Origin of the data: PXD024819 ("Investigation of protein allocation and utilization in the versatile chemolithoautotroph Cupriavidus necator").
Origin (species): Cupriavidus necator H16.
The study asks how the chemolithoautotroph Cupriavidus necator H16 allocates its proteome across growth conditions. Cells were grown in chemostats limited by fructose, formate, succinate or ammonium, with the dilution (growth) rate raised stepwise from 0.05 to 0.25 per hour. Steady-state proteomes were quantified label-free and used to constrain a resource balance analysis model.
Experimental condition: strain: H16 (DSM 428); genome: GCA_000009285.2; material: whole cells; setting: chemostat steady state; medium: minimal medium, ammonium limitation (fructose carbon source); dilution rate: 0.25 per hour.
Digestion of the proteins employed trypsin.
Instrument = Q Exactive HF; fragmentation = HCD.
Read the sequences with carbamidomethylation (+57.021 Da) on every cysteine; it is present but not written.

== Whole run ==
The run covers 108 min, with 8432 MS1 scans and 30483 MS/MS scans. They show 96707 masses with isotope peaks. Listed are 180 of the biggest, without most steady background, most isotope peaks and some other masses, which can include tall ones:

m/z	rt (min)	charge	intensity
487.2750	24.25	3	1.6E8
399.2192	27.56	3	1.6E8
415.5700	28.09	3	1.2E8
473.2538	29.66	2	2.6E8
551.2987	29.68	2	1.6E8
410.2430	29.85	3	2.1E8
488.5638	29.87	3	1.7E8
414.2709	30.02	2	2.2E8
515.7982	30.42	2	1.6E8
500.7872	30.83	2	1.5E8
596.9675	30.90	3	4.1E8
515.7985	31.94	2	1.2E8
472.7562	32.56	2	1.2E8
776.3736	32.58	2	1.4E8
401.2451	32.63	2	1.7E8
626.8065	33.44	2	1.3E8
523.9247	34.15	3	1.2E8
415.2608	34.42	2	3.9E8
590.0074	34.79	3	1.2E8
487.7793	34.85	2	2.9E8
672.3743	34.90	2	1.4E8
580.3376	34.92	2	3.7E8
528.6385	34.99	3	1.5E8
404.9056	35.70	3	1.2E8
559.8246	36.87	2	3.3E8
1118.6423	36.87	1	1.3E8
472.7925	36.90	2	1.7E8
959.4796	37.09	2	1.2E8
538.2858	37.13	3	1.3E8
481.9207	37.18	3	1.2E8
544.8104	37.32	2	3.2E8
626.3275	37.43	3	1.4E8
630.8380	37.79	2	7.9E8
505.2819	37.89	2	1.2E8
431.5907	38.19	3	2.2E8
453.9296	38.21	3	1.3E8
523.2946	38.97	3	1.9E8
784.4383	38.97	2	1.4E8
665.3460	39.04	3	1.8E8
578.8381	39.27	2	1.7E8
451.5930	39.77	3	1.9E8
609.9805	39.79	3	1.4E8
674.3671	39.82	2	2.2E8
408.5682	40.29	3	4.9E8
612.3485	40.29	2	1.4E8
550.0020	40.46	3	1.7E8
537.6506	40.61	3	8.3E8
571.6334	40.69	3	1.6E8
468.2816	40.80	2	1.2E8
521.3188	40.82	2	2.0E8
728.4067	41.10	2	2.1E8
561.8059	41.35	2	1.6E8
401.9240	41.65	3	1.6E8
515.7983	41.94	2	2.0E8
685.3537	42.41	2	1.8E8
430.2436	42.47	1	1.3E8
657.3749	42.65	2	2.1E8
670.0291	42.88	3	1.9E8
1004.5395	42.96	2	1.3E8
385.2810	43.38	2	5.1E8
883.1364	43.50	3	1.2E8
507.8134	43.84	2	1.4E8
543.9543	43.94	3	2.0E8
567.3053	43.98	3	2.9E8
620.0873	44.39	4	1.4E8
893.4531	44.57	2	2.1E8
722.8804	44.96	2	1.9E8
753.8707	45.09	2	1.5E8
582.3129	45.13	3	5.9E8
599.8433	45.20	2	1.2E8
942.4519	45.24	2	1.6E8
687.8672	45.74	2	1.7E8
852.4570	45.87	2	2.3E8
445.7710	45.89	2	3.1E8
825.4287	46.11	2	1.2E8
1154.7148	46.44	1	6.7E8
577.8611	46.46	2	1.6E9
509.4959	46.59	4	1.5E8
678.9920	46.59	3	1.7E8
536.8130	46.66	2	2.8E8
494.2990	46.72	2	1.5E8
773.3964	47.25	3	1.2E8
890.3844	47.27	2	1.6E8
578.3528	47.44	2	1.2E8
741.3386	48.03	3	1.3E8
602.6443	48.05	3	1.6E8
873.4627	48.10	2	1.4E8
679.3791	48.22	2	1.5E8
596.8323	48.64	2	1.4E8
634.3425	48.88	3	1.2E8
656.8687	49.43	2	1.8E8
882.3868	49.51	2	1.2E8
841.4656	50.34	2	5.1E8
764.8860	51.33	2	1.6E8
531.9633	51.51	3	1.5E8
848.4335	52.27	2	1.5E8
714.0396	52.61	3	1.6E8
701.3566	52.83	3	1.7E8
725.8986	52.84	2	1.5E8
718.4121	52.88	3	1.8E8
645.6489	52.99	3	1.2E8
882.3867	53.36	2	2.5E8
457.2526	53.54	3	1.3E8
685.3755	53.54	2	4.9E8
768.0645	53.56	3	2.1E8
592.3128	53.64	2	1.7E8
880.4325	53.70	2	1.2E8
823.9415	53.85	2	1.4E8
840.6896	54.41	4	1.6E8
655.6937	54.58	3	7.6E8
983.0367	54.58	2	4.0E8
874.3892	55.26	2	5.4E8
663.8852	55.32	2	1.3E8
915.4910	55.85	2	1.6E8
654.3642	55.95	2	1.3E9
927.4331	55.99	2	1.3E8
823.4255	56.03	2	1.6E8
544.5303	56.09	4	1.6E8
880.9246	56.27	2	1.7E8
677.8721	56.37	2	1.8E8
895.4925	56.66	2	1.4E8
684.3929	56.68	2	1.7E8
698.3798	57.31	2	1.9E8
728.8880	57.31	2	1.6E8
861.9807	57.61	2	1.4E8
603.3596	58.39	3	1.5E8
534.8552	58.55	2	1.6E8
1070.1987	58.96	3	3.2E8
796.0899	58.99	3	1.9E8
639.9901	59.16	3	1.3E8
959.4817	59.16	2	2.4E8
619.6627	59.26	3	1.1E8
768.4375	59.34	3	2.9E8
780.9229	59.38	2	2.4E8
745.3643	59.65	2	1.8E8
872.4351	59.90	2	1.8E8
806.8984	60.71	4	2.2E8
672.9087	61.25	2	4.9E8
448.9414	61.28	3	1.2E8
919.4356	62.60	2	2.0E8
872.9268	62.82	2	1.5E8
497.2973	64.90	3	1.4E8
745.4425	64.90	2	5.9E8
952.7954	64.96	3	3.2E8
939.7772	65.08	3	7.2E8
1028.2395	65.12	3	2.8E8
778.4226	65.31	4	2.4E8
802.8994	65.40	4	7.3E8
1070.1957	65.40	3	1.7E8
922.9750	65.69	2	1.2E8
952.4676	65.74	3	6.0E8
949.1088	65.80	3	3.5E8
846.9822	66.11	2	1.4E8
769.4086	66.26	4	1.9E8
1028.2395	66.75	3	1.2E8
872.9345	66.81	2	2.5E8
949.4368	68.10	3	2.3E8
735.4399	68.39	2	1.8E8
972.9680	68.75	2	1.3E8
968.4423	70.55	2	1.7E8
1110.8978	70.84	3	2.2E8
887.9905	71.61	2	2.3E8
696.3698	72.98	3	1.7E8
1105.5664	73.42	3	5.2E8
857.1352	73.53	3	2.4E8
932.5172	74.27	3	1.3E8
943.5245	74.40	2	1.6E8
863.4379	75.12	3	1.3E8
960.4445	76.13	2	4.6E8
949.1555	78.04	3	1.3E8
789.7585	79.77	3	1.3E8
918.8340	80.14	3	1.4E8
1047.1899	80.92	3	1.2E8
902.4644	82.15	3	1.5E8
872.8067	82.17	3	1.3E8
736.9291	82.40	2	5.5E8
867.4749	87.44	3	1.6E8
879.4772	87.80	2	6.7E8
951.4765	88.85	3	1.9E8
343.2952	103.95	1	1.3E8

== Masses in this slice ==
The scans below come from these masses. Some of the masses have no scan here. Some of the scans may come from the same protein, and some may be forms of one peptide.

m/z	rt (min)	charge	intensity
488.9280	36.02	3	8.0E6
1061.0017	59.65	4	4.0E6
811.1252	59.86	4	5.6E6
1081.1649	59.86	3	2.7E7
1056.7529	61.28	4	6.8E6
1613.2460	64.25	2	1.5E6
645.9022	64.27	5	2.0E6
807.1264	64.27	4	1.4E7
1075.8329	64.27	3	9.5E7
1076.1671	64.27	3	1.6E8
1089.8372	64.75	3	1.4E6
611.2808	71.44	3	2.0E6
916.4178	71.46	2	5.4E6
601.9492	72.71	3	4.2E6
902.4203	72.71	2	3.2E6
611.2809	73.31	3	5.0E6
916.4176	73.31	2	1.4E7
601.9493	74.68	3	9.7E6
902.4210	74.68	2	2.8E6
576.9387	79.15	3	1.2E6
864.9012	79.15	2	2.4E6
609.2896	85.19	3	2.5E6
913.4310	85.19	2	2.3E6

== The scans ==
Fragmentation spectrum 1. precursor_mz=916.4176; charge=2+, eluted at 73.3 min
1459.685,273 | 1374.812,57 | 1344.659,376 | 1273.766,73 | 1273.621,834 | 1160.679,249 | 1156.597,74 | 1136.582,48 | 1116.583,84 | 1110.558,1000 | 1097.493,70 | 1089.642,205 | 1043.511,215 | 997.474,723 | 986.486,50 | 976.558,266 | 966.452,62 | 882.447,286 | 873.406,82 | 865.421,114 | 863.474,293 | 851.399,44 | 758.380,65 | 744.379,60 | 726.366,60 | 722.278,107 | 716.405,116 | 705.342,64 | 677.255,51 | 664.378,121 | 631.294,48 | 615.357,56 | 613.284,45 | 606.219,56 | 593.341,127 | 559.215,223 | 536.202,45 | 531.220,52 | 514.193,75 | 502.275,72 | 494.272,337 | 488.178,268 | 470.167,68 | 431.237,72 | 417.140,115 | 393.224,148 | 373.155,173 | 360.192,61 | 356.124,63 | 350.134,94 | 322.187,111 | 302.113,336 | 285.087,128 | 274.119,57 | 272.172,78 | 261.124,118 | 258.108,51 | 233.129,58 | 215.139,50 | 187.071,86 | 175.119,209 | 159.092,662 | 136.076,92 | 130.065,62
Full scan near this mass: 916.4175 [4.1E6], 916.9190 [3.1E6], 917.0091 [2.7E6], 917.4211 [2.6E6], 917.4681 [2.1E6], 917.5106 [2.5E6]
Peptide matches:
* ADWDAYLDW[+31.9898]AVTAFR [good]
Source protein: 5-methyltetrahydropteroyltriglutamate--homocysteine methyltransferase (metE, Q0K0V6)
What each peak is: 136.076 (imm. Y), 159.092 (imm. W), 175.119 (y1), 187.071 (b2), 274.119 (int. DW-CO), 302.113 (int. DW), 322.187 (y2), 350.134 (int. DAY), 373.155 (b3), 393.224 (y3), 417.140 (int. DWD), 470.167 (b4-H2O), 488.178 (b4), 494.272 (y4), 531.220 (a5), 559.215 (b5), 593.341 (y5), 664.378 (y6), 722.278 (b6), 865.421 (y7-NH3), 882.447 (y7), 997.474 (y8), 1110.558 (y9), 1273.621 (y10), 1344.659 (y11), 1459.685 (y12)

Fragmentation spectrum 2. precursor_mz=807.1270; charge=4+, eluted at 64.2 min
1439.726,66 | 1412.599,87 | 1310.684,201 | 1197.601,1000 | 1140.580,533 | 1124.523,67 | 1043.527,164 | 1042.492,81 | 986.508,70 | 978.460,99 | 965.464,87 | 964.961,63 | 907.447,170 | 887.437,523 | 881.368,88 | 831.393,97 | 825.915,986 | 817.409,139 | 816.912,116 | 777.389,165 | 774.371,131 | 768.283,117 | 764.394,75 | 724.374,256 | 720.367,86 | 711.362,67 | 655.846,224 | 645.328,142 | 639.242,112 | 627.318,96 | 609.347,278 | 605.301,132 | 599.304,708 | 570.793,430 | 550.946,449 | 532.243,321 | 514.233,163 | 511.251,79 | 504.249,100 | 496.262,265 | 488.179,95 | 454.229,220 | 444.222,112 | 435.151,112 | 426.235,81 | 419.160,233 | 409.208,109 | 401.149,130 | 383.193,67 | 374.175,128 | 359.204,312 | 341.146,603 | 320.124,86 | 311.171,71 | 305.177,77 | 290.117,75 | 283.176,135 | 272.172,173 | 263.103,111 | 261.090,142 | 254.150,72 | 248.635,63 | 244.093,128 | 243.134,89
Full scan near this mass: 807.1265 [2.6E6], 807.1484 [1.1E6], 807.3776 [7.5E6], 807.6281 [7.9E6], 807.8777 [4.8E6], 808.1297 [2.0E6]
Peptide matches:
* SAMELLEGFGDFDYPNEIGPGVYDIHSPR [firm]
Source protein: 5-methyltetrahydropteroyltriglutamate--homocysteine methyltransferase (metE, Q0K0V6)
What each peak is: 243.134 (int. EL), 244.093 (int. NE), 248.635 (y4(2+)), 254.150 (int. PGV), 261.090 (int. ME), 263.103 (int. DF), 272.172 (y2), 290.117 (b3), 305.177 (y5(2+)), 311.171 (int. GPGV), 320.124 (int. FGD), 341.146 (int. PNE), 359.204 (y3), 374.175 (int. MEL), 401.149 (b4-H2O), 419.160 (b4), 435.151 (int. GDFD), 444.222 (y7(2+)), 454.229 (int. PNEI), 496.262 (y4), 504.249 (a5), 511.251 (int. PNEIG), 514.233 (b5-H2O), 532.243 (b5), 550.946 (y15(3+)), 570.793 (y10(2+)), 599.304 (y11(2+)), 605.301 (y16(3+)), 609.347 (y5), 627.318 (b6-H2O), 645.328 (b6), 655.846 (y12(2+)), 711.362 (y13-H2O(2+)), 720.367 (y13(2+)), 724.374 (y6), 774.371 (b7), 777.389 (y14(2+)), 816.912 (y15-H2O(2+)), 817.409 (y15-NH3(2+)), 825.915 (y15(2+)), 831.393 (b8), 887.437 (y7), 907.447 (y16(2+)), 964.961 (y17(2+)), 965.464 (y17(2+) M+1), 978.460 (b9), 986.508 (y8), 1043.527 (y9), 1124.523 (y20(2+)), 1140.580 (y10), 1197.601 (y11), 1310.684 (y12), 1412.599 (b13), 1439.726 (y13)

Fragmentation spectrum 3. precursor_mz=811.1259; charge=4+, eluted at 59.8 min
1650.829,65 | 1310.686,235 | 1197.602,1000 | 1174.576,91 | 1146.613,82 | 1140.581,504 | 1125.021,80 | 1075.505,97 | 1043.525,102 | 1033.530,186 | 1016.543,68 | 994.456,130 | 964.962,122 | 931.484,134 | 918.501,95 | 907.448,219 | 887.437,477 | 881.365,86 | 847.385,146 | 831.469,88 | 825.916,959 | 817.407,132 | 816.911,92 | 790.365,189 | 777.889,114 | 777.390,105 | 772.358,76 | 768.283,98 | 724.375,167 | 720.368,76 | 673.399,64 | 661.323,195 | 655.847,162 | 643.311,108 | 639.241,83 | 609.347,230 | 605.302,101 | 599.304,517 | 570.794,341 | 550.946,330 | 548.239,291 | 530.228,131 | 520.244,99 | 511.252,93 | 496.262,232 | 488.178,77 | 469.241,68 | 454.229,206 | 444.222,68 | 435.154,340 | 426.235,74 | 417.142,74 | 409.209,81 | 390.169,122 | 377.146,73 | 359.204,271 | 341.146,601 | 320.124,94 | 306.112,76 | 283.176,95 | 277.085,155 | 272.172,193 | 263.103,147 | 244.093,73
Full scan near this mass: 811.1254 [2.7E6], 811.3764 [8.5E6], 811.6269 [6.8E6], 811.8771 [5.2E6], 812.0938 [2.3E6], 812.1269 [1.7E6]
Compared with scan 2, this peptide measures about 16.00 Da heavier. Shared peaks include scan 2's y12(2+), y13(2+), y14(2+), y15(2+), y15(3+), y16(2+), y16(3+) and y17(2+). Shifted by that mass: that scan's b3 to 306.112, b4 to 435.154, b5 to 548.239, b6 to 661.323, b7 to 790.365.
Peptide matches:
* SAM[+15.9949]ELLEGFGDFDYPNEIGPGVYDIHSPR [firm]
Source protein: 5-methyltetrahydropteroyltriglutamate--homocysteine methyltransferase (metE, Q0K0V6)
What each peak is: 244.093 (int. NE), 263.103 (int. DF), 272.172 (y2), 277.085 (int. M[+15.9949]E), 306.112 (b3), 320.124 (int. FGD), 341.146 (int. PNE), 359.204 (y3), 377.146 (int. GFGD), 390.169 (int. M[+15.9949]EL), 417.142 (b4-H2O), 435.154 (b4), 444.222 (y7(2+)), 454.229 (int. PNEI), 496.262 (y4), 511.252 (int. PNEIG), 520.244 (a5), 530.228 (b5-H2O), 548.239 (b5), 550.946 (y15(3+)), 570.794 (y10(2+)), 599.304 (y11(2+)), 605.302 (y16(3+)), 609.347 (y5), 643.311 (b6-H2O), 655.847 (y12(2+)), 661.323 (b6), 720.368 (y13(2+)), 724.375 (y6), 772.358 (b7-H2O), 777.390 (y14(2+)), 777.889 (y14(2+) M+1), 790.365 (b7), 816.911 (y15-H2O(2+)), 817.407 (y15-NH3(2+)), 825.916 (y15(2+)), 847.385 (b8), 887.437 (y7), 907.448 (y16(2+)), 964.962 (y17(2+)), 994.456 (b9), 1043.525 (y9), 1140.581 (y10), 1197.602 (y11), 1310.686 (y12), 1650.829 (y15)

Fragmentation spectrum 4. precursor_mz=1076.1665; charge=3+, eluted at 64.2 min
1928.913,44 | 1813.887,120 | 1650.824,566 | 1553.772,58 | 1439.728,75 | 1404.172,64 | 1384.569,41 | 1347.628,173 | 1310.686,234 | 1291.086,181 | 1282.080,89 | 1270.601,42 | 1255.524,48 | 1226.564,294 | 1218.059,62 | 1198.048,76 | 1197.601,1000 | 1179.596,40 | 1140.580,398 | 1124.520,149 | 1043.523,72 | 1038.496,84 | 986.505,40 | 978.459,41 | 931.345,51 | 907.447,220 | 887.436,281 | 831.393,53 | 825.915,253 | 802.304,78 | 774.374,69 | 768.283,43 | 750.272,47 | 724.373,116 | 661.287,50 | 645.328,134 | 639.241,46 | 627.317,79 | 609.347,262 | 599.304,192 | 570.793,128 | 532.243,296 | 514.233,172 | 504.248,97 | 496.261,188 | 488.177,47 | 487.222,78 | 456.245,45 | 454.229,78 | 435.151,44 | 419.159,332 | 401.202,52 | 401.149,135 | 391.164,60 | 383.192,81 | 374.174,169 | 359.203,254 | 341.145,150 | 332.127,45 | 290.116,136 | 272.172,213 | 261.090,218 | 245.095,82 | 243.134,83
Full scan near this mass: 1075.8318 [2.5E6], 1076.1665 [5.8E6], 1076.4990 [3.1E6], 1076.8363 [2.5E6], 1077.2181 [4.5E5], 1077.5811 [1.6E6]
Peptide matches:
* SAMELLEGFGDFDYPNEIGPGVYDIHSPR via the M+1 peak [firm]
Source protein: 5-methyltetrahydropteroyltriglutamate--homocysteine methyltransferase (metE, Q0K0V6)
What each peak is: 243.134 (int. EL), 261.090 (int. ME), 272.172 (y2), 290.116 (b3), 332.127 (int. AME), 341.145 (int. PNE), 359.203 (y3), 374.174 (int. MEL), 391.164 (a4), 401.149 (b4-H2O), 419.159 (b4), 435.151 (int. GDFD), 454.229 (int. PNEI), 496.261 (y4), 504.248 (a5), 514.233 (b5-H2O), 532.243 (b5), 570.793 (y10(2+)), 599.304 (y11(2+)), 609.347 (y5), 627.317 (b6-H2O), 645.328 (b6), 724.373 (y6), 774.374 (b7), 825.915 (y15(2+)), 831.393 (b8), 887.436 (y7), 907.447 (y16(2+)), 978.459 (b9), 986.505 (y8), 1038.496 (y18(2+)), 1043.523 (y9), 1124.520 (y20(2+)), 1140.580 (y10), 1179.596 (y11-H2O), 1197.601 (y11), 1198.048 (y21(2+)), 1218.059 (y22-NH3(2+)), 1226.564 (y22(2+)), 1282.080 (y23-H2O(2+)), 1291.086 (y23(2+)), 1310.686 (y12), 1347.628 (y24(2+)), 1404.172 (y25(2+)), 1439.728 (y13), 1553.772 (y14), 1650.824 (y15), 1813.887 (y16), 1928.913 (y17)

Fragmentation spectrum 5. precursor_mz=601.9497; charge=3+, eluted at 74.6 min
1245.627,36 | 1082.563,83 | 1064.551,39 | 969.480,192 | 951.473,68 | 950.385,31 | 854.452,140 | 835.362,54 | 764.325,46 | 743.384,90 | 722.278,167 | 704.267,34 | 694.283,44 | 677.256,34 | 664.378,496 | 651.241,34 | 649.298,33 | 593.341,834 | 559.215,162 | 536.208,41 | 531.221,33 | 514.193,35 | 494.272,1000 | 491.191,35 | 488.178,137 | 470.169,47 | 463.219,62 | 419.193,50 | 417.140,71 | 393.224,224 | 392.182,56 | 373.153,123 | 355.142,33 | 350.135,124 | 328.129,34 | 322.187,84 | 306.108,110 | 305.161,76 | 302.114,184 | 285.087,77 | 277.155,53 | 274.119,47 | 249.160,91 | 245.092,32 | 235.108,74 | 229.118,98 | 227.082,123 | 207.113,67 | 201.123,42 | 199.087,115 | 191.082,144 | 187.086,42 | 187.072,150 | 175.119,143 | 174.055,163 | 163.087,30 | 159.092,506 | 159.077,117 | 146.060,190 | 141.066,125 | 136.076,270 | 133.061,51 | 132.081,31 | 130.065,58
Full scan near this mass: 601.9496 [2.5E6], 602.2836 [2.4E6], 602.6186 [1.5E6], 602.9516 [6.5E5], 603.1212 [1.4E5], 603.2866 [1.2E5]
Against scan 1, this peptide measures about 27.99 Da lighter. Recurring here: scan 1's b5, b6, y1, y2, y3, y4, y5 and y6. Moved by the same mass: that scan's y7 to 854.452, y8 to 969.480, y9 to 1082.563, y10 to 1245.627.
Peptide matches:
* ADWDAYLDW[+3.9949]AVTAFR [good]
Source protein: 5-methyltetrahydropteroyltriglutamate--homocysteine methyltransferase (metE, Q0K0V6)
What each peak is: 136.076 (imm. Y), 159.077 (a2), 159.092 (imm. W), 175.119 (y1), 187.072 (b2), 201.123 (int. VT), 207.113 (int. AY-CO), 229.118 (int. LD), 235.108 (int. AY), 249.160 (int. YL-CO), 274.119 (int. DW-CO), 277.155 (int. YL), 302.114 (int. DW), 305.161 (y2-NH3), 306.108 (int. DW[+3.9949]), 322.187 (y2), 350.135 (int. DAY), 355.142 (b3-H2O), 373.153 (b3), 392.182 (int. YLD), 393.224 (y3), 417.140 (int. DWD), 419.193 (int. LDW[+3.9949]), 463.219 (int. DAYL), 470.169 (b4-H2O), 488.178 (b4), 494.272 (y4), 531.221 (a5), 559.215 (b5), 593.341 (y5), 664.378 (y6), 694.283 (a6), 704.267 (b6-H2O), 722.278 (b6), 835.362 (b7), 854.452 (y7), 950.385 (b8), 951.473 (y8-H2O), 969.480 (y8), 1064.551 (y9-H2O), 1082.563 (y9), 1245.627 (y10)

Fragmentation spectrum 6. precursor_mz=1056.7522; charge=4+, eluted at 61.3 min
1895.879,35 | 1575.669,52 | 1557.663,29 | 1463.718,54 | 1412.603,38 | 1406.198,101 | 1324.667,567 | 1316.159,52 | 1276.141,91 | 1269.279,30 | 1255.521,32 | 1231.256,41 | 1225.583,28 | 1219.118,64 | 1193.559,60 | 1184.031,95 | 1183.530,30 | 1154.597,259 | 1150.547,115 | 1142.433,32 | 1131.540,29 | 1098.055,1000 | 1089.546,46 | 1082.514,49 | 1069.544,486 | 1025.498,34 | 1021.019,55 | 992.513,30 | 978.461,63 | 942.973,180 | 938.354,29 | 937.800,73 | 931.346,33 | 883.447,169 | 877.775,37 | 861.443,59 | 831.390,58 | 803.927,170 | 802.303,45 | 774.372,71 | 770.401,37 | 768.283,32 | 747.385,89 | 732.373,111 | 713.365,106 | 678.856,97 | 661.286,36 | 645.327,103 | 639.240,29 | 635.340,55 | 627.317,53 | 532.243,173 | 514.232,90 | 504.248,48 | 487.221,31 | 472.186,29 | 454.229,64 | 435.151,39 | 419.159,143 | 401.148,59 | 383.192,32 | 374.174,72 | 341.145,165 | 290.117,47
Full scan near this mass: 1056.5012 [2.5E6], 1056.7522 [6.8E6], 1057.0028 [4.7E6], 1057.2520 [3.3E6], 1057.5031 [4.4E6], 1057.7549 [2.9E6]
Peptide matches:
* SAMELLEGFGDFDYPNEIGPGVYDIHSPRVPSVQAMER via the M+1 peak [firm]
Source protein: 5-methyltetrahydropteroyltriglutamate--homocysteine methyltransferase (metE, Q0K0V6)
What each peak is: 290.117 (b3), 341.145 (int. PNE), 374.174 (int. MEL), 401.148 (b4-H2O), 419.159 (b4), 435.151 (int. GDFD), 454.229 (int. PNEI), 504.248 (a5), 514.232 (b5-H2O), 532.243 (b5), 627.317 (b6-H2O), 635.340 (y11(2+)), 645.327 (b6), 678.856 (y12(2+)), 713.365 (y19(3+)), 732.373 (y20(3+)), 747.385 (y13(2+)), 774.372 (b7), 803.927 (y14(2+)), 831.390 (b8), 861.443 (y15(2+)), 883.447 (y24(3+)), 937.800 (y25(3+)), 942.973 (y16(2+)), 978.461 (b9), 992.513 (y17(2+)), 1021.019 (y18(2+)), 1069.544 (y19(2+)), 1082.514 (y29(3+)), 1089.546 (y20-NH3(2+)), 1098.055 (y20(2+)), 1131.540 (y30(3+)), 1150.547 (y31(3+)), 1154.597 (y21(2+)), 1193.559 (y32(3+)), 1219.118 (y22(2+)), 1231.256 (y33(3+)), 1276.141 (y23(2+)), 1316.159 (y24-NH3(2+)), 1324.667 (y24(2+)), 1406.198 (y25(2+)), 1412.603 (b13), 1463.718 (y26(2+)), 1557.663 (b14-H2O), 1575.669 (b14)

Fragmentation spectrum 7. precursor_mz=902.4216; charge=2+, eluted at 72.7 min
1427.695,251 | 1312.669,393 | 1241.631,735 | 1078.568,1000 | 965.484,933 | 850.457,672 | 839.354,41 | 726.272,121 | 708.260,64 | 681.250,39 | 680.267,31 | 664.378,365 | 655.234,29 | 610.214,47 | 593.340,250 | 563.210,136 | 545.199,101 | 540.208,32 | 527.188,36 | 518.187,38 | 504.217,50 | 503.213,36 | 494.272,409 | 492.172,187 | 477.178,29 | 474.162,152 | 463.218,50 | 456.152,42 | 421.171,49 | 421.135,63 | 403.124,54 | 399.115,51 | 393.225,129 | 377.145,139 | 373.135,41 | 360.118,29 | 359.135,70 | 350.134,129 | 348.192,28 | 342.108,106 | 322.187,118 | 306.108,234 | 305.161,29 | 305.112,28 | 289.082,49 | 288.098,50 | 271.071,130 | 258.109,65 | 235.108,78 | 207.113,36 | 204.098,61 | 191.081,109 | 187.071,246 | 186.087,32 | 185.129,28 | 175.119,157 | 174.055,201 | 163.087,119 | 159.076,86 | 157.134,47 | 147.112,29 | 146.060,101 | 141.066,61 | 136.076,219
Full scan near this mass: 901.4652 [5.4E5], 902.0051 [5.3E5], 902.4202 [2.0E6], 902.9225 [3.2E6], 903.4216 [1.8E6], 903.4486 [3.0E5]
Same neutral mass as scan 5, at another charge, but 2 min earlier. A modification may sit on another residue here, which would move the fragments between the two sites. Shared peaks include scan 5's b2, y1, y2, y3, y4, y5 and y6.
Peptide matches:
* ADW[+3.9949]DAYLDWAVTAFR [good]
Source protein: 5-methyltetrahydropteroyltriglutamate--homocysteine methyltransferase (metE, Q0K0V6)
What each peak is: 136.076 (imm. Y), 159.076 (a2), 175.119 (y1), 187.071 (b2), 207.113 (int. AY-CO), 235.108 (int. AY), 305.161 (y2-NH3), 306.108 (int. DW[+3.9949]), 322.187 (y2), 348.192 (int. AYL), 350.134 (int. DAY), 359.135 (b3-H2O), 377.145 (b3), 393.225 (y3), 421.135 (int. DW[+3.9949]D), 463.218 (int. DAYL), 474.162 (b4-H2O), 492.172 (b4), 494.272 (y4), 540.208 (int. W[+3.9949]DAY), 545.199 (b5-H2O), 563.210 (b5), 593.340 (y5), 664.378 (y6), 708.260 (b6-H2O), 726.272 (b6), 839.354 (b7), 850.457 (y7), 965.484 (y8), 1078.568 (y9), 1241.631 (y10), 1312.669 (y11), 1427.695 (y12)

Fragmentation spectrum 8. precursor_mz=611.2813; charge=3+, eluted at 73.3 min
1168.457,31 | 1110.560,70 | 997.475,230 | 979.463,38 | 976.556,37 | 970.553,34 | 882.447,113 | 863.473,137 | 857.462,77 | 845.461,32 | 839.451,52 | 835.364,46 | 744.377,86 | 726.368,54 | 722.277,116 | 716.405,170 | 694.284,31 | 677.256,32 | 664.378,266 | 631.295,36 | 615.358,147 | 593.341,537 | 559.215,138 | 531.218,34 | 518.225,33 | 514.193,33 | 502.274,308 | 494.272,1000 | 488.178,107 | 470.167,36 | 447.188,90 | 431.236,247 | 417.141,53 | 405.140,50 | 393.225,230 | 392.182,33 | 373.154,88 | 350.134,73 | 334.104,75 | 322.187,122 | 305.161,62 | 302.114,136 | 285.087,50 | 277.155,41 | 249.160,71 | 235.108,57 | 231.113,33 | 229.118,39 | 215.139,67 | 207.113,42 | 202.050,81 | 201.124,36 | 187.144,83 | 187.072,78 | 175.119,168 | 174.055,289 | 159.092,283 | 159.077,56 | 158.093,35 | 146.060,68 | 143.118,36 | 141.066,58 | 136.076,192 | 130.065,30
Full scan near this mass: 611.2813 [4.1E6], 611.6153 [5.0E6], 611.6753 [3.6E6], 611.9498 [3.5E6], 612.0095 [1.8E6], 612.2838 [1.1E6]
The same neutral mass as scan 1, at another charge and at about the same time. The peaks in common include scan 1's y2, y3, y4, y5, y6, y7, y8 and y9.
Peptide matches:
* ADWDAYLDW[+31.9898]AVTAFR [good]
Source protein: 5-methyltetrahydropteroyltriglutamate--homocysteine methyltransferase (metE, Q0K0V6)
What each peak is: 136.076 (imm. Y), 158.093 (y1-NH3), 159.077 (a2), 159.092 (imm. W), 175.119 (y1), 187.072 (b2), 201.124 (int. VT), 207.113 (int. AY-CO), 229.118 (int. LD), 235.108 (int. AY), 249.160 (int. YL-CO), 277.155 (int. YL), 302.114 (int. DW), 305.161 (y2-NH3), 322.187 (y2), 334.104 (int. DW[+31.9898]), 350.134 (int. DAY), 373.154 (b3), 392.182 (int. YLD), 393.225 (y3), 405.140 (int. DW[+31.9898]A), 417.141 (int. DWD), 447.188 (int. LDW[+31.9898]), 470.167 (b4-H2O), 488.178 (b4), 494.272 (y4), 518.225 (int. LDW[+31.9898]A), 531.218 (a5), 559.215 (b5), 593.341 (y5), 664.378 (y6), 694.284 (a6), 722.277 (b6), 835.364 (b7), 882.447 (y7), 979.463 (y8-H2O), 997.475 (y8), 1110.560 (y9), 1168.457 (b9)

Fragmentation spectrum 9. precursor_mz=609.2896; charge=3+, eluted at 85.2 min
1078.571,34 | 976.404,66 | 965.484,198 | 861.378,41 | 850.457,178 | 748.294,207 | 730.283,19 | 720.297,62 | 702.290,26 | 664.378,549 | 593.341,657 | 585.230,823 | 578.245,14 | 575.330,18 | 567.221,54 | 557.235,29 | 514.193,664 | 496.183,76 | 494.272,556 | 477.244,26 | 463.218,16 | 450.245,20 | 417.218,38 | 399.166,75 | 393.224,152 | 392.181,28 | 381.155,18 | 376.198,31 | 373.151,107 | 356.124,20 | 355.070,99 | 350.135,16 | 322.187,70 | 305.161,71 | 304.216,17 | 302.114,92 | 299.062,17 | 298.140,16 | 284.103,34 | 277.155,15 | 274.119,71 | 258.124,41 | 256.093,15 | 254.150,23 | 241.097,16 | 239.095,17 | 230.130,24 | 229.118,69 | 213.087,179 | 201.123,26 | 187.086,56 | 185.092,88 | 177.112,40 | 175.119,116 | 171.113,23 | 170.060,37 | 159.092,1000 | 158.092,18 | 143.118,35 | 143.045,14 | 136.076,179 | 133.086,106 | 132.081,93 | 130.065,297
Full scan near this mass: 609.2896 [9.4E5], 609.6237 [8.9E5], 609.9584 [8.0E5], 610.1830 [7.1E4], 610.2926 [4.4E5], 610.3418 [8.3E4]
Relative to scan 1, this peptide measures about 5.97 Da lighter. Shared peaks include that scan's y1, y2, y3, y4, y5 and y6.
Peptide matches:
* [+26.0157]-ADWDAYLDWAVTAFR [good]
Source protein: 5-methyltetrahydropteroyltriglutamate--homocysteine methyltransferase (metE, Q0K0V6)
What each peak is: 136.076 (imm. Y), 143.118 (int. AV-CO), 158.092 (y1-NH3), 159.092 (imm. W), 171.113 (int. AV), 175.119 (y1), 185.092 (a2), 201.123 (int. VT), 213.087 (b2), 229.118 (int. LD), 230.130 (int. WA-CO), 258.124 (int. WA), 274.119 (int. DW-CO), 277.155 (int. YL), 302.114 (int. DW), 305.161 (y2-NH3), 322.187 (y2), 350.135 (int. DAY), 373.151 (int. WDA), 376.198 (y3-NH3), 381.155 (b3-H2O), 392.181 (int. YLD), 393.224 (y3), 399.166 (b3), 417.218 (y7-NH3(2+)), 463.218 (int. DAYL), 477.244 (y4-NH3), 494.272 (y4), 496.183 (b4-H2O), 514.193 (b4), 557.235 (a5), 567.221 (b5-H2O), 575.330 (y5-H2O), 585.230 (b5), 593.341 (y5), 664.378 (y6), 720.297 (a6), 730.283 (b6-H2O), 748.294 (b6), 850.457 (y7), 861.378 (b7), 965.484 (y8), 976.404 (b8), 1078.571 (y9)

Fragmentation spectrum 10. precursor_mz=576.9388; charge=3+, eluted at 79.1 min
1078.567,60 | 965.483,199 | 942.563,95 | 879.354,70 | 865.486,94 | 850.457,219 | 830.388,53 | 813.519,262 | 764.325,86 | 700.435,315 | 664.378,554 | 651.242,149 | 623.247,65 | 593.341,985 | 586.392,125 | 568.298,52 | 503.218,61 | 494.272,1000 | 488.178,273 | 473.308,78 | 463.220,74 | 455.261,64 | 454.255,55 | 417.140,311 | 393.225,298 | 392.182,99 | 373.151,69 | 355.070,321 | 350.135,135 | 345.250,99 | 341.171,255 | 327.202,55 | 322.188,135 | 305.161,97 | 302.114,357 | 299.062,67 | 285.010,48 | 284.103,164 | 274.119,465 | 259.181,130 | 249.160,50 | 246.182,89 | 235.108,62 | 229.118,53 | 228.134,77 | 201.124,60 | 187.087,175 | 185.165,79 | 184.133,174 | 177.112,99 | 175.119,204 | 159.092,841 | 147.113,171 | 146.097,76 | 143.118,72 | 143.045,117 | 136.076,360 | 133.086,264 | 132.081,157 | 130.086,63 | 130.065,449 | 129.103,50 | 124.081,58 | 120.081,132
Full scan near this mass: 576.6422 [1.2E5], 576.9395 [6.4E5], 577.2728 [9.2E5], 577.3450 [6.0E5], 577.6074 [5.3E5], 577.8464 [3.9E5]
Against scan 5, this peptide measures about 75.03 Da lighter. The peaks in common include that scan's y1, y2, y3, y4, y5 and y6.
Peptide matches:
* DWDAYLDWAVTAFR [firm]
Source protein: 5-methyltetrahydropteroyltriglutamate--homocysteine methyltransferase (metE, Q0K0V6)
What each peak is: 120.081 (imm. F), 136.076 (imm. Y), 159.092 (imm. W), 175.119 (y1), 201.124 (int. VT), 229.118 (int. LD), 235.108 (int. AY), 274.119 (a2), 284.103 (b2-H2O), 302.114 (b2), 305.161 (y2-NH3), 322.188 (y2), 350.135 (int. DAY), 373.151 (int. WDA), 392.182 (int. YLD), 393.225 (y3), 417.140 (b3), 463.220 (int. DAYL), 488.178 (b4), 494.272 (y4), 593.341 (y5), 623.247 (a5), 651.242 (b5), 664.378 (y6), 764.325 (b6), 850.457 (y7), 879.354 (b7), 965.483 (y8), 1078.567 (y9)

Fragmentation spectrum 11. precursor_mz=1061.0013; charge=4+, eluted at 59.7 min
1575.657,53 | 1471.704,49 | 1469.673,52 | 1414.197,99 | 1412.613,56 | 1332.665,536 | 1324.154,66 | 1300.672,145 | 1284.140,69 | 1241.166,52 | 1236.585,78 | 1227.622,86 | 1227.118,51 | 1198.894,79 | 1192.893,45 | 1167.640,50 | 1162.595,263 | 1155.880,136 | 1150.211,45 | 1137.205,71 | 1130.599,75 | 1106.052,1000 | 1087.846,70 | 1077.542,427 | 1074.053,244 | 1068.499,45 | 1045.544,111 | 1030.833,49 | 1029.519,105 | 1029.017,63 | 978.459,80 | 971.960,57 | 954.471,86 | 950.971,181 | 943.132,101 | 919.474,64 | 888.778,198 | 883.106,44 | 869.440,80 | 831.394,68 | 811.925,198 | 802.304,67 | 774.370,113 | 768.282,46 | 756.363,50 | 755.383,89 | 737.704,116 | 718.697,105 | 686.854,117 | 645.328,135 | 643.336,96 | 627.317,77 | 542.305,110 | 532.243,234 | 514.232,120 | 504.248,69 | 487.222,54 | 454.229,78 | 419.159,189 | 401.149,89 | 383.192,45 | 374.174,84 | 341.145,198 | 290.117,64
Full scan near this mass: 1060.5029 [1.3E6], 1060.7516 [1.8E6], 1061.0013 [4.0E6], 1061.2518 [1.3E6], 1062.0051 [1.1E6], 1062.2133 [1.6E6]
Peptide matches:
* SAMELLEGFGDFDYPNEIGPGVYDIHSPRVPSVQAM[+15.9949]ER via the M+2 peak [firm]
Source protein: 5-methyltetrahydropteroyltriglutamate--homocysteine methyltransferase (metE, Q0K0V6)
What each peak is: 290.117 (b3), 341.145 (int. PNE), 374.174 (int. MEL), 401.149 (b4-H2O), 419.159 (b4), 454.229 (int. PNEI), 504.248 (a5), 514.232 (b5-H2O), 532.243 (b5), 627.317 (b6-H2O), 643.336 (y11(2+)), 645.328 (b6), 686.854 (y12(2+)), 718.697 (y19(3+)), 737.704 (y20(3+)), 755.383 (y13(2+)), 756.363 (b7-H2O), 774.370 (b7), 811.925 (y14(2+)), 831.394 (b8), 869.440 (y15(2+)), 888.778 (y24(3+)), 943.132 (y25(3+)), 950.971 (y16(2+)), 978.459 (b9), 1029.017 (y18(2+)), 1029.519 (y18(2+) M+1), 1045.544 (y19-CH4SO(2+)), 1074.053 (y20-CH4SO(2+)), 1077.542 (y19(2+)), 1087.846 (y29(3+)), 1106.052 (y20(2+)), 1130.599 (y21-CH4SO(2+)), 1155.880 (y31(3+)), 1162.595 (y21(2+)), 1198.894 (y32(3+)), 1227.118 (y22(2+)), 1227.622 (y22(2+) M+1), 1236.585 (y33(3+)), 1284.140 (y23(2+)), 1300.672 (y24-CH4SO(2+)), 1324.154 (y24-NH3(2+)), 1332.665 (y24(2+)), 1412.613 (b13), 1414.197 (y25(2+)), 1471.704 (y26(2+)), 1575.657 (b14)

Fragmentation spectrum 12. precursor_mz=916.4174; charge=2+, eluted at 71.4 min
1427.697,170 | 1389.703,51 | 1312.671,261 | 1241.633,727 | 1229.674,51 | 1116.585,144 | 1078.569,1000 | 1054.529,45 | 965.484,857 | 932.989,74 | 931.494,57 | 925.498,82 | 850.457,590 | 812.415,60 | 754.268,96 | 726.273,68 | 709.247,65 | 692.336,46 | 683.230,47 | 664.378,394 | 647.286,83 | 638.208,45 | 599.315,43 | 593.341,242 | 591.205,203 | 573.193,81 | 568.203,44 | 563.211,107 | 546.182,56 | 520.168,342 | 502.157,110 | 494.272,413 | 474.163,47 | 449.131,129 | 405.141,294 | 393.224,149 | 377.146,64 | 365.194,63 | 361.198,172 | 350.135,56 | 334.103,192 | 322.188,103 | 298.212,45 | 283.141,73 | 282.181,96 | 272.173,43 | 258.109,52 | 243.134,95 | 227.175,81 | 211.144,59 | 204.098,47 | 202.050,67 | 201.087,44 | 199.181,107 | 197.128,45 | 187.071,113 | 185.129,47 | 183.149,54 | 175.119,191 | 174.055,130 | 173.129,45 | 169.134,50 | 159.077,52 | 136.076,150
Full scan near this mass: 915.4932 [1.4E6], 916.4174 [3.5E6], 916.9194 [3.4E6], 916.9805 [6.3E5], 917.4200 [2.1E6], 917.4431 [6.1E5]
Same precursor as scan 1, but 2 min earlier. A modification may sit on another residue here, which would move the fragments between the two sites. The peaks in common include that scan's b2, y1, y2, y3, y4, y5 and y6.
Peptide matches:
* ADW[+31.9898]DAYLDWAVTAFR [good]
Source protein: 5-methyltetrahydropteroyltriglutamate--homocysteine methyltransferase (metE, Q0K0V6)
What each peak is: 136.076 (imm. Y), 159.077 (a2), 175.119 (y1), 187.071 (b2), 322.188 (y2), 334.103 (int. DW[+31.9898]), 350.135 (int. DAY), 377.146 (a3), 393.224 (y3), 405.141 (b3), 449.131 (int. DW[+31.9898]D), 494.272 (y4), 502.157 (b4-H2O), 520.168 (b4), 563.211 (a5), 568.203 (int. W[+31.9898]DAY), 573.193 (b5-H2O), 591.205 (b5), 593.341 (y5), 664.378 (y6), 726.273 (a6), 754.268 (b6), 850.457 (y7), 965.484 (y8), 1078.569 (y9), 1241.633 (y10), 1312.671 (y11), 1427.697 (y12)

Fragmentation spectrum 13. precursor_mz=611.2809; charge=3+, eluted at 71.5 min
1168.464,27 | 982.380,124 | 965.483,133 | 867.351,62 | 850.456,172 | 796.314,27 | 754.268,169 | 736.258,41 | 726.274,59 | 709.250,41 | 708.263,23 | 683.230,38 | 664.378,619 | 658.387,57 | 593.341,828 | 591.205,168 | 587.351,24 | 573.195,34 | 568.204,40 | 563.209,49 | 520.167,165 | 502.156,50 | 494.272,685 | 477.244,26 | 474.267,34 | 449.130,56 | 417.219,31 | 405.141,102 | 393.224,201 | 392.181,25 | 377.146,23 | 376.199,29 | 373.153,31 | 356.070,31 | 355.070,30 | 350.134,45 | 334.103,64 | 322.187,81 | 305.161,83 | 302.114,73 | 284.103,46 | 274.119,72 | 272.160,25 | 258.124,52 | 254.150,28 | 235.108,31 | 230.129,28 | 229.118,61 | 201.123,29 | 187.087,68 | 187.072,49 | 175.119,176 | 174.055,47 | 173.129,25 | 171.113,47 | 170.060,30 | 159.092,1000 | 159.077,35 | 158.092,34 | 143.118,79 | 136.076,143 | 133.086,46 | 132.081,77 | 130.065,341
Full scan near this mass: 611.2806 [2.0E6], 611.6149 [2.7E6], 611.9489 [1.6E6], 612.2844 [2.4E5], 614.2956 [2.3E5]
The same neutral mass as scan 1, at another charge, but 2 min earlier. A modification may sit on another residue here, which would move the fragments between the two sites. The peaks in common include scan 1's b2, y1, y2, y3, y4, y5 and y6.
Peptide matches:
* ADW[+31.9898]DAYLDWAVTAFR [good]
Source protein: 5-methyltetrahydropteroyltriglutamate--homocysteine methyltransferase (metE, Q0K0V6)
What each peak is: 136.076 (imm. Y), 143.118 (int. AV-CO), 158.092 (y1-NH3), 159.077 (a2), 159.092 (imm. W), 171.113 (int. AV), 173.129 (int. VT-CO), 175.119 (y1), 187.072 (b2), 201.123 (int. VT), 229.118 (int. LD), 230.129 (int. WA-CO), 235.108 (int. AY), 254.150 (int. AVT-H2O), 258.124 (int. WA), 272.160 (int. AVT), 274.119 (int. DW-CO), 302.114 (int. DW), 305.161 (y2-NH3), 322.187 (y2), 334.103 (int. DW[+31.9898]), 350.134 (int. DAY), 373.153 (int. DWA), 376.199 (y3-NH3), 377.146 (a3), 392.181 (int. YLD), 393.224 (y3), 405.141 (b3), 417.219 (y7-NH3(2+)), 449.130 (int. DW[+31.9898]D), 477.244 (y4-NH3), 494.272 (y4), 502.156 (b4-H2O), 520.167 (b4), 563.209 (a5), 568.204 (int. W[+31.9898]DAY), 573.195 (b5-H2O), 591.205 (b5), 593.341 (y5), 664.378 (y6), 726.274 (a6), 736.258 (b6-H2O), 754.268 (b6), 850.456 (y7), 867.351 (b7), 965.483 (y8), 982.380 (b8), 1168.464 (b9)

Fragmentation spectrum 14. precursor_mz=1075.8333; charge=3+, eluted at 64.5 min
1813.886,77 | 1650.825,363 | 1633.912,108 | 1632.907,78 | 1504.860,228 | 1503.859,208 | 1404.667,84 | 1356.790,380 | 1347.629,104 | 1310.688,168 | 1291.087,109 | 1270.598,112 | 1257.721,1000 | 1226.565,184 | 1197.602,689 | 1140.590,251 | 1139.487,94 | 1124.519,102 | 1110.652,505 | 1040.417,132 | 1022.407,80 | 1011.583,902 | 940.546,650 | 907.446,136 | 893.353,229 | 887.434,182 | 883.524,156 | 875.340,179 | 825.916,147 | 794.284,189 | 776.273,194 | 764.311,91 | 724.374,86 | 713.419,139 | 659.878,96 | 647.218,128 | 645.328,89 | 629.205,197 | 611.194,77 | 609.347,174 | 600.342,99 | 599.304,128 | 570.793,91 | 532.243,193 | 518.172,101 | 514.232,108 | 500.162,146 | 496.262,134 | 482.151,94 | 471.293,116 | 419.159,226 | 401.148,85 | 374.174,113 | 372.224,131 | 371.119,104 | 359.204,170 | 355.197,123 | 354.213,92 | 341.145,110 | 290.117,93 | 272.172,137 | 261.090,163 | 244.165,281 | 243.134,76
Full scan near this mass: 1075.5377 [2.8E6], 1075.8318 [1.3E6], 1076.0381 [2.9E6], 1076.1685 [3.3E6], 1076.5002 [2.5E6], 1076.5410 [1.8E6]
Same neutral mass as scan 2, in a different charge state and at about the same time. Shared peaks include scan 2's y10, y10(2+), y11, y11(2+), y12, y15(2+), y16(2+) and y20(2+).
Peptide matches:
* SAMELLEGFGDFDYPNEIGPGVYDIHSPR [firm]
Source protein: 5-methyltetrahydropteroyltriglutamate--homocysteine methyltransferase (metE, Q0K0V6)
What each peak is: 272.172 (y2), 290.117 (b3), 341.145 (int. PNE), 359.204 (y3), 374.174 (int. MEL), 401.148 (b4-H2O), 419.159 (b4), 496.262 (y4), 514.232 (b5-H2O), 532.243 (b5), 570.793 (y10(2+)), 599.304 (y11(2+)), 609.347 (y5), 645.328 (b6), 724.374 (y6), 825.916 (y15(2+)), 887.434 (y7), 907.446 (y16(2+)), 1124.519 (y20(2+)), 1140.590 (y10), 1197.602 (y11), 1226.565 (y22(2+)), 1291.087 (y23(2+)), 1310.688 (y12), 1347.629 (y24(2+)), 1650.825 (y15), 1813.886 (y16)

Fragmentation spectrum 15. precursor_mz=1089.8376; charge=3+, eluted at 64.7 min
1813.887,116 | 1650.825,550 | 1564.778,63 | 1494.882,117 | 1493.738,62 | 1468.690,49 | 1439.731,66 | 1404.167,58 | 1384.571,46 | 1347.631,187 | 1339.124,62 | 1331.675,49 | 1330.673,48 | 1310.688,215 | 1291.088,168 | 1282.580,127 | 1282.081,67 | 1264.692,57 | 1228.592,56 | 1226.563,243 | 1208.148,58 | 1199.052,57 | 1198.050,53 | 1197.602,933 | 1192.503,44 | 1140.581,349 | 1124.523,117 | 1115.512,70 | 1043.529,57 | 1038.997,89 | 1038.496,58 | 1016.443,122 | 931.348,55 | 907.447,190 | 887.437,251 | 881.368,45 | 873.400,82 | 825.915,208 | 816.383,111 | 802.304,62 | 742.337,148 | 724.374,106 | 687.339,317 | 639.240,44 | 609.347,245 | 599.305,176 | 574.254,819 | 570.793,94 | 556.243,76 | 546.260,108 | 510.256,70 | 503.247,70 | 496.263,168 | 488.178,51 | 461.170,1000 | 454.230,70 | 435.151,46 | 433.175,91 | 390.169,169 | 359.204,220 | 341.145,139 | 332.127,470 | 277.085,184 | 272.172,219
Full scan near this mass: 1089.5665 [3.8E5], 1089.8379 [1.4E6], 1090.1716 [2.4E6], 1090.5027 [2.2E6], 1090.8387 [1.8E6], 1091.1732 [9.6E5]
Compared with scan 3, the neutral mass is about 26.02 Da heavier. The peaks in common include scan 3's y10, y10(2+), y11, y11(2+), y12, y15, y15(2+) and y16(2+). Moved by the same mass: scan 3's b3 to 332.127, b4 to 461.170, b5 to 574.254, b6 to 687.339, b7 to 816.383.
Peptide matches:
* [+26.0157]-SAM[+15.9949]ELLEGFGDFDYPNEIGPGVYDIHSPR [good]
Source protein: 5-methyltetrahydropteroyltriglutamate--homocysteine methyltransferase (metE, Q0K0V6)
What each peak is: 272.172 (y2), 277.085 (int. M[+15.9949]E), 332.127 (b3), 341.145 (int. PNE), 359.204 (y3), 390.169 (int. M[+15.9949]EL), 433.175 (a4), 435.151 (int. GDFD), 454.230 (int. PNEI), 461.170 (b4), 496.263 (y4), 510.256 (b5-CH4SO), 546.260 (a5), 556.243 (b5-H2O), 570.793 (y10(2+)), 574.254 (b5), 599.305 (y11(2+)), 609.347 (y5), 687.339 (b6), 724.374 (y6), 816.383 (b7), 825.915 (y15(2+)), 873.400 (b8), 887.437 (y7), 907.447 (y16(2+)), 1038.496 (y18(2+)), 1038.997 (y18(2+) M+1), 1043.529 (y9), 1115.512 (y20-H2O(2+)), 1124.523 (y20(2+)), 1140.581 (y10), 1197.602 (y11), 1198.050 (y21(2+)), 1226.563 (y22(2+)), 1282.081 (y23-H2O(2+)), 1282.580 (y23-NH3(2+)), 1291.088 (y23(2+)), 1310.688 (y12), 1339.124 (y24-NH3(2+)), 1347.631 (y24(2+)), 1404.167 (y25(2+)), 1439.731 (y13), 1468.690 (y26(2+)), 1650.825 (y15), 1813.887 (y16)

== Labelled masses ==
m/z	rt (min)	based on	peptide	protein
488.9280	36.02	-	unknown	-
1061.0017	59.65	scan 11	SAMELLEGFGDFDYPNEIGPGVYDIHSPRVPSVQAM[+15.9949]ER via the M+2 peak	metE
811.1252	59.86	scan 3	SAM[+15.9949]ELLEGFGDFDYPNEIGPGVYDIHSPR	metE
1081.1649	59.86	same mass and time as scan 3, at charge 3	SAM[+15.9949]ELLEGFGDFDYPNEIGPGVYDIHSPR	metE
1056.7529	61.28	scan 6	SAMELLEGFGDFDYPNEIGPGVYDIHSPRVPSVQAMER via the M+1 peak	metE
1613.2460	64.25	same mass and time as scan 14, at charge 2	SAMELLEGFGDFDYPNEIGPGVYDIHSPR	metE
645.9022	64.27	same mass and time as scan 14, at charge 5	SAMELLEGFGDFDYPNEIGPGVYDIHSPR	metE
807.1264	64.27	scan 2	SAMELLEGFGDFDYPNEIGPGVYDIHSPR	metE
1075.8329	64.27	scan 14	SAMELLEGFGDFDYPNEIGPGVYDIHSPR	metE
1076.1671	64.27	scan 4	SAMELLEGFGDFDYPNEIGPGVYDIHSPR via the M+1 peak	metE
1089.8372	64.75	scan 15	[+26.0157]-SAM[+15.9949]ELLEGFGDFDYPNEIGPGVYDIHSPR	metE
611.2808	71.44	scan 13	ADW[+31.9898]DAYLDWAVTAFR	metE
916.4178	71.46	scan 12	ADW[+31.9898]DAYLDWAVTAFR	metE
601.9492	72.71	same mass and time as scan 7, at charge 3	ADW[+3.9949]DAYLDWAVTAFR	metE
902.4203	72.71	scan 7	ADW[+3.9949]DAYLDWAVTAFR	metE
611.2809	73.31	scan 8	ADWDAYLDW[+31.9898]AVTAFR	metE
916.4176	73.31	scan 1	ADWDAYLDW[+31.9898]AVTAFR	metE
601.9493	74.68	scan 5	ADWDAYLDW[+3.9949]AVTAFR	metE
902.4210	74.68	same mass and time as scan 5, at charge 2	ADWDAYLDW[+3.9949]AVTAFR	metE
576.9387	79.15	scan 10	DWDAYLDWAVTAFR	metE
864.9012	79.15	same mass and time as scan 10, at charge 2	DWDAYLDWAVTAFR	metE
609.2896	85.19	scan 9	[+26.0157]-ADWDAYLDWAVTAFR	metE
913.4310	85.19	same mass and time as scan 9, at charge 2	[+26.0157]-ADWDAYLDWAVTAFR	metE

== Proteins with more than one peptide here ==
- Scans 1, 2, 3, 4, 5, 6, 7, 8, 9, 10, 11, 12, 13, 14 and 15: 4 peptides of 5-methyltetrahydropteroyltriglutamate--homocysteine methyltransferase (metE, Q0K0V6). These scans cover residues 613-627 and 670-707 of its 792 residues.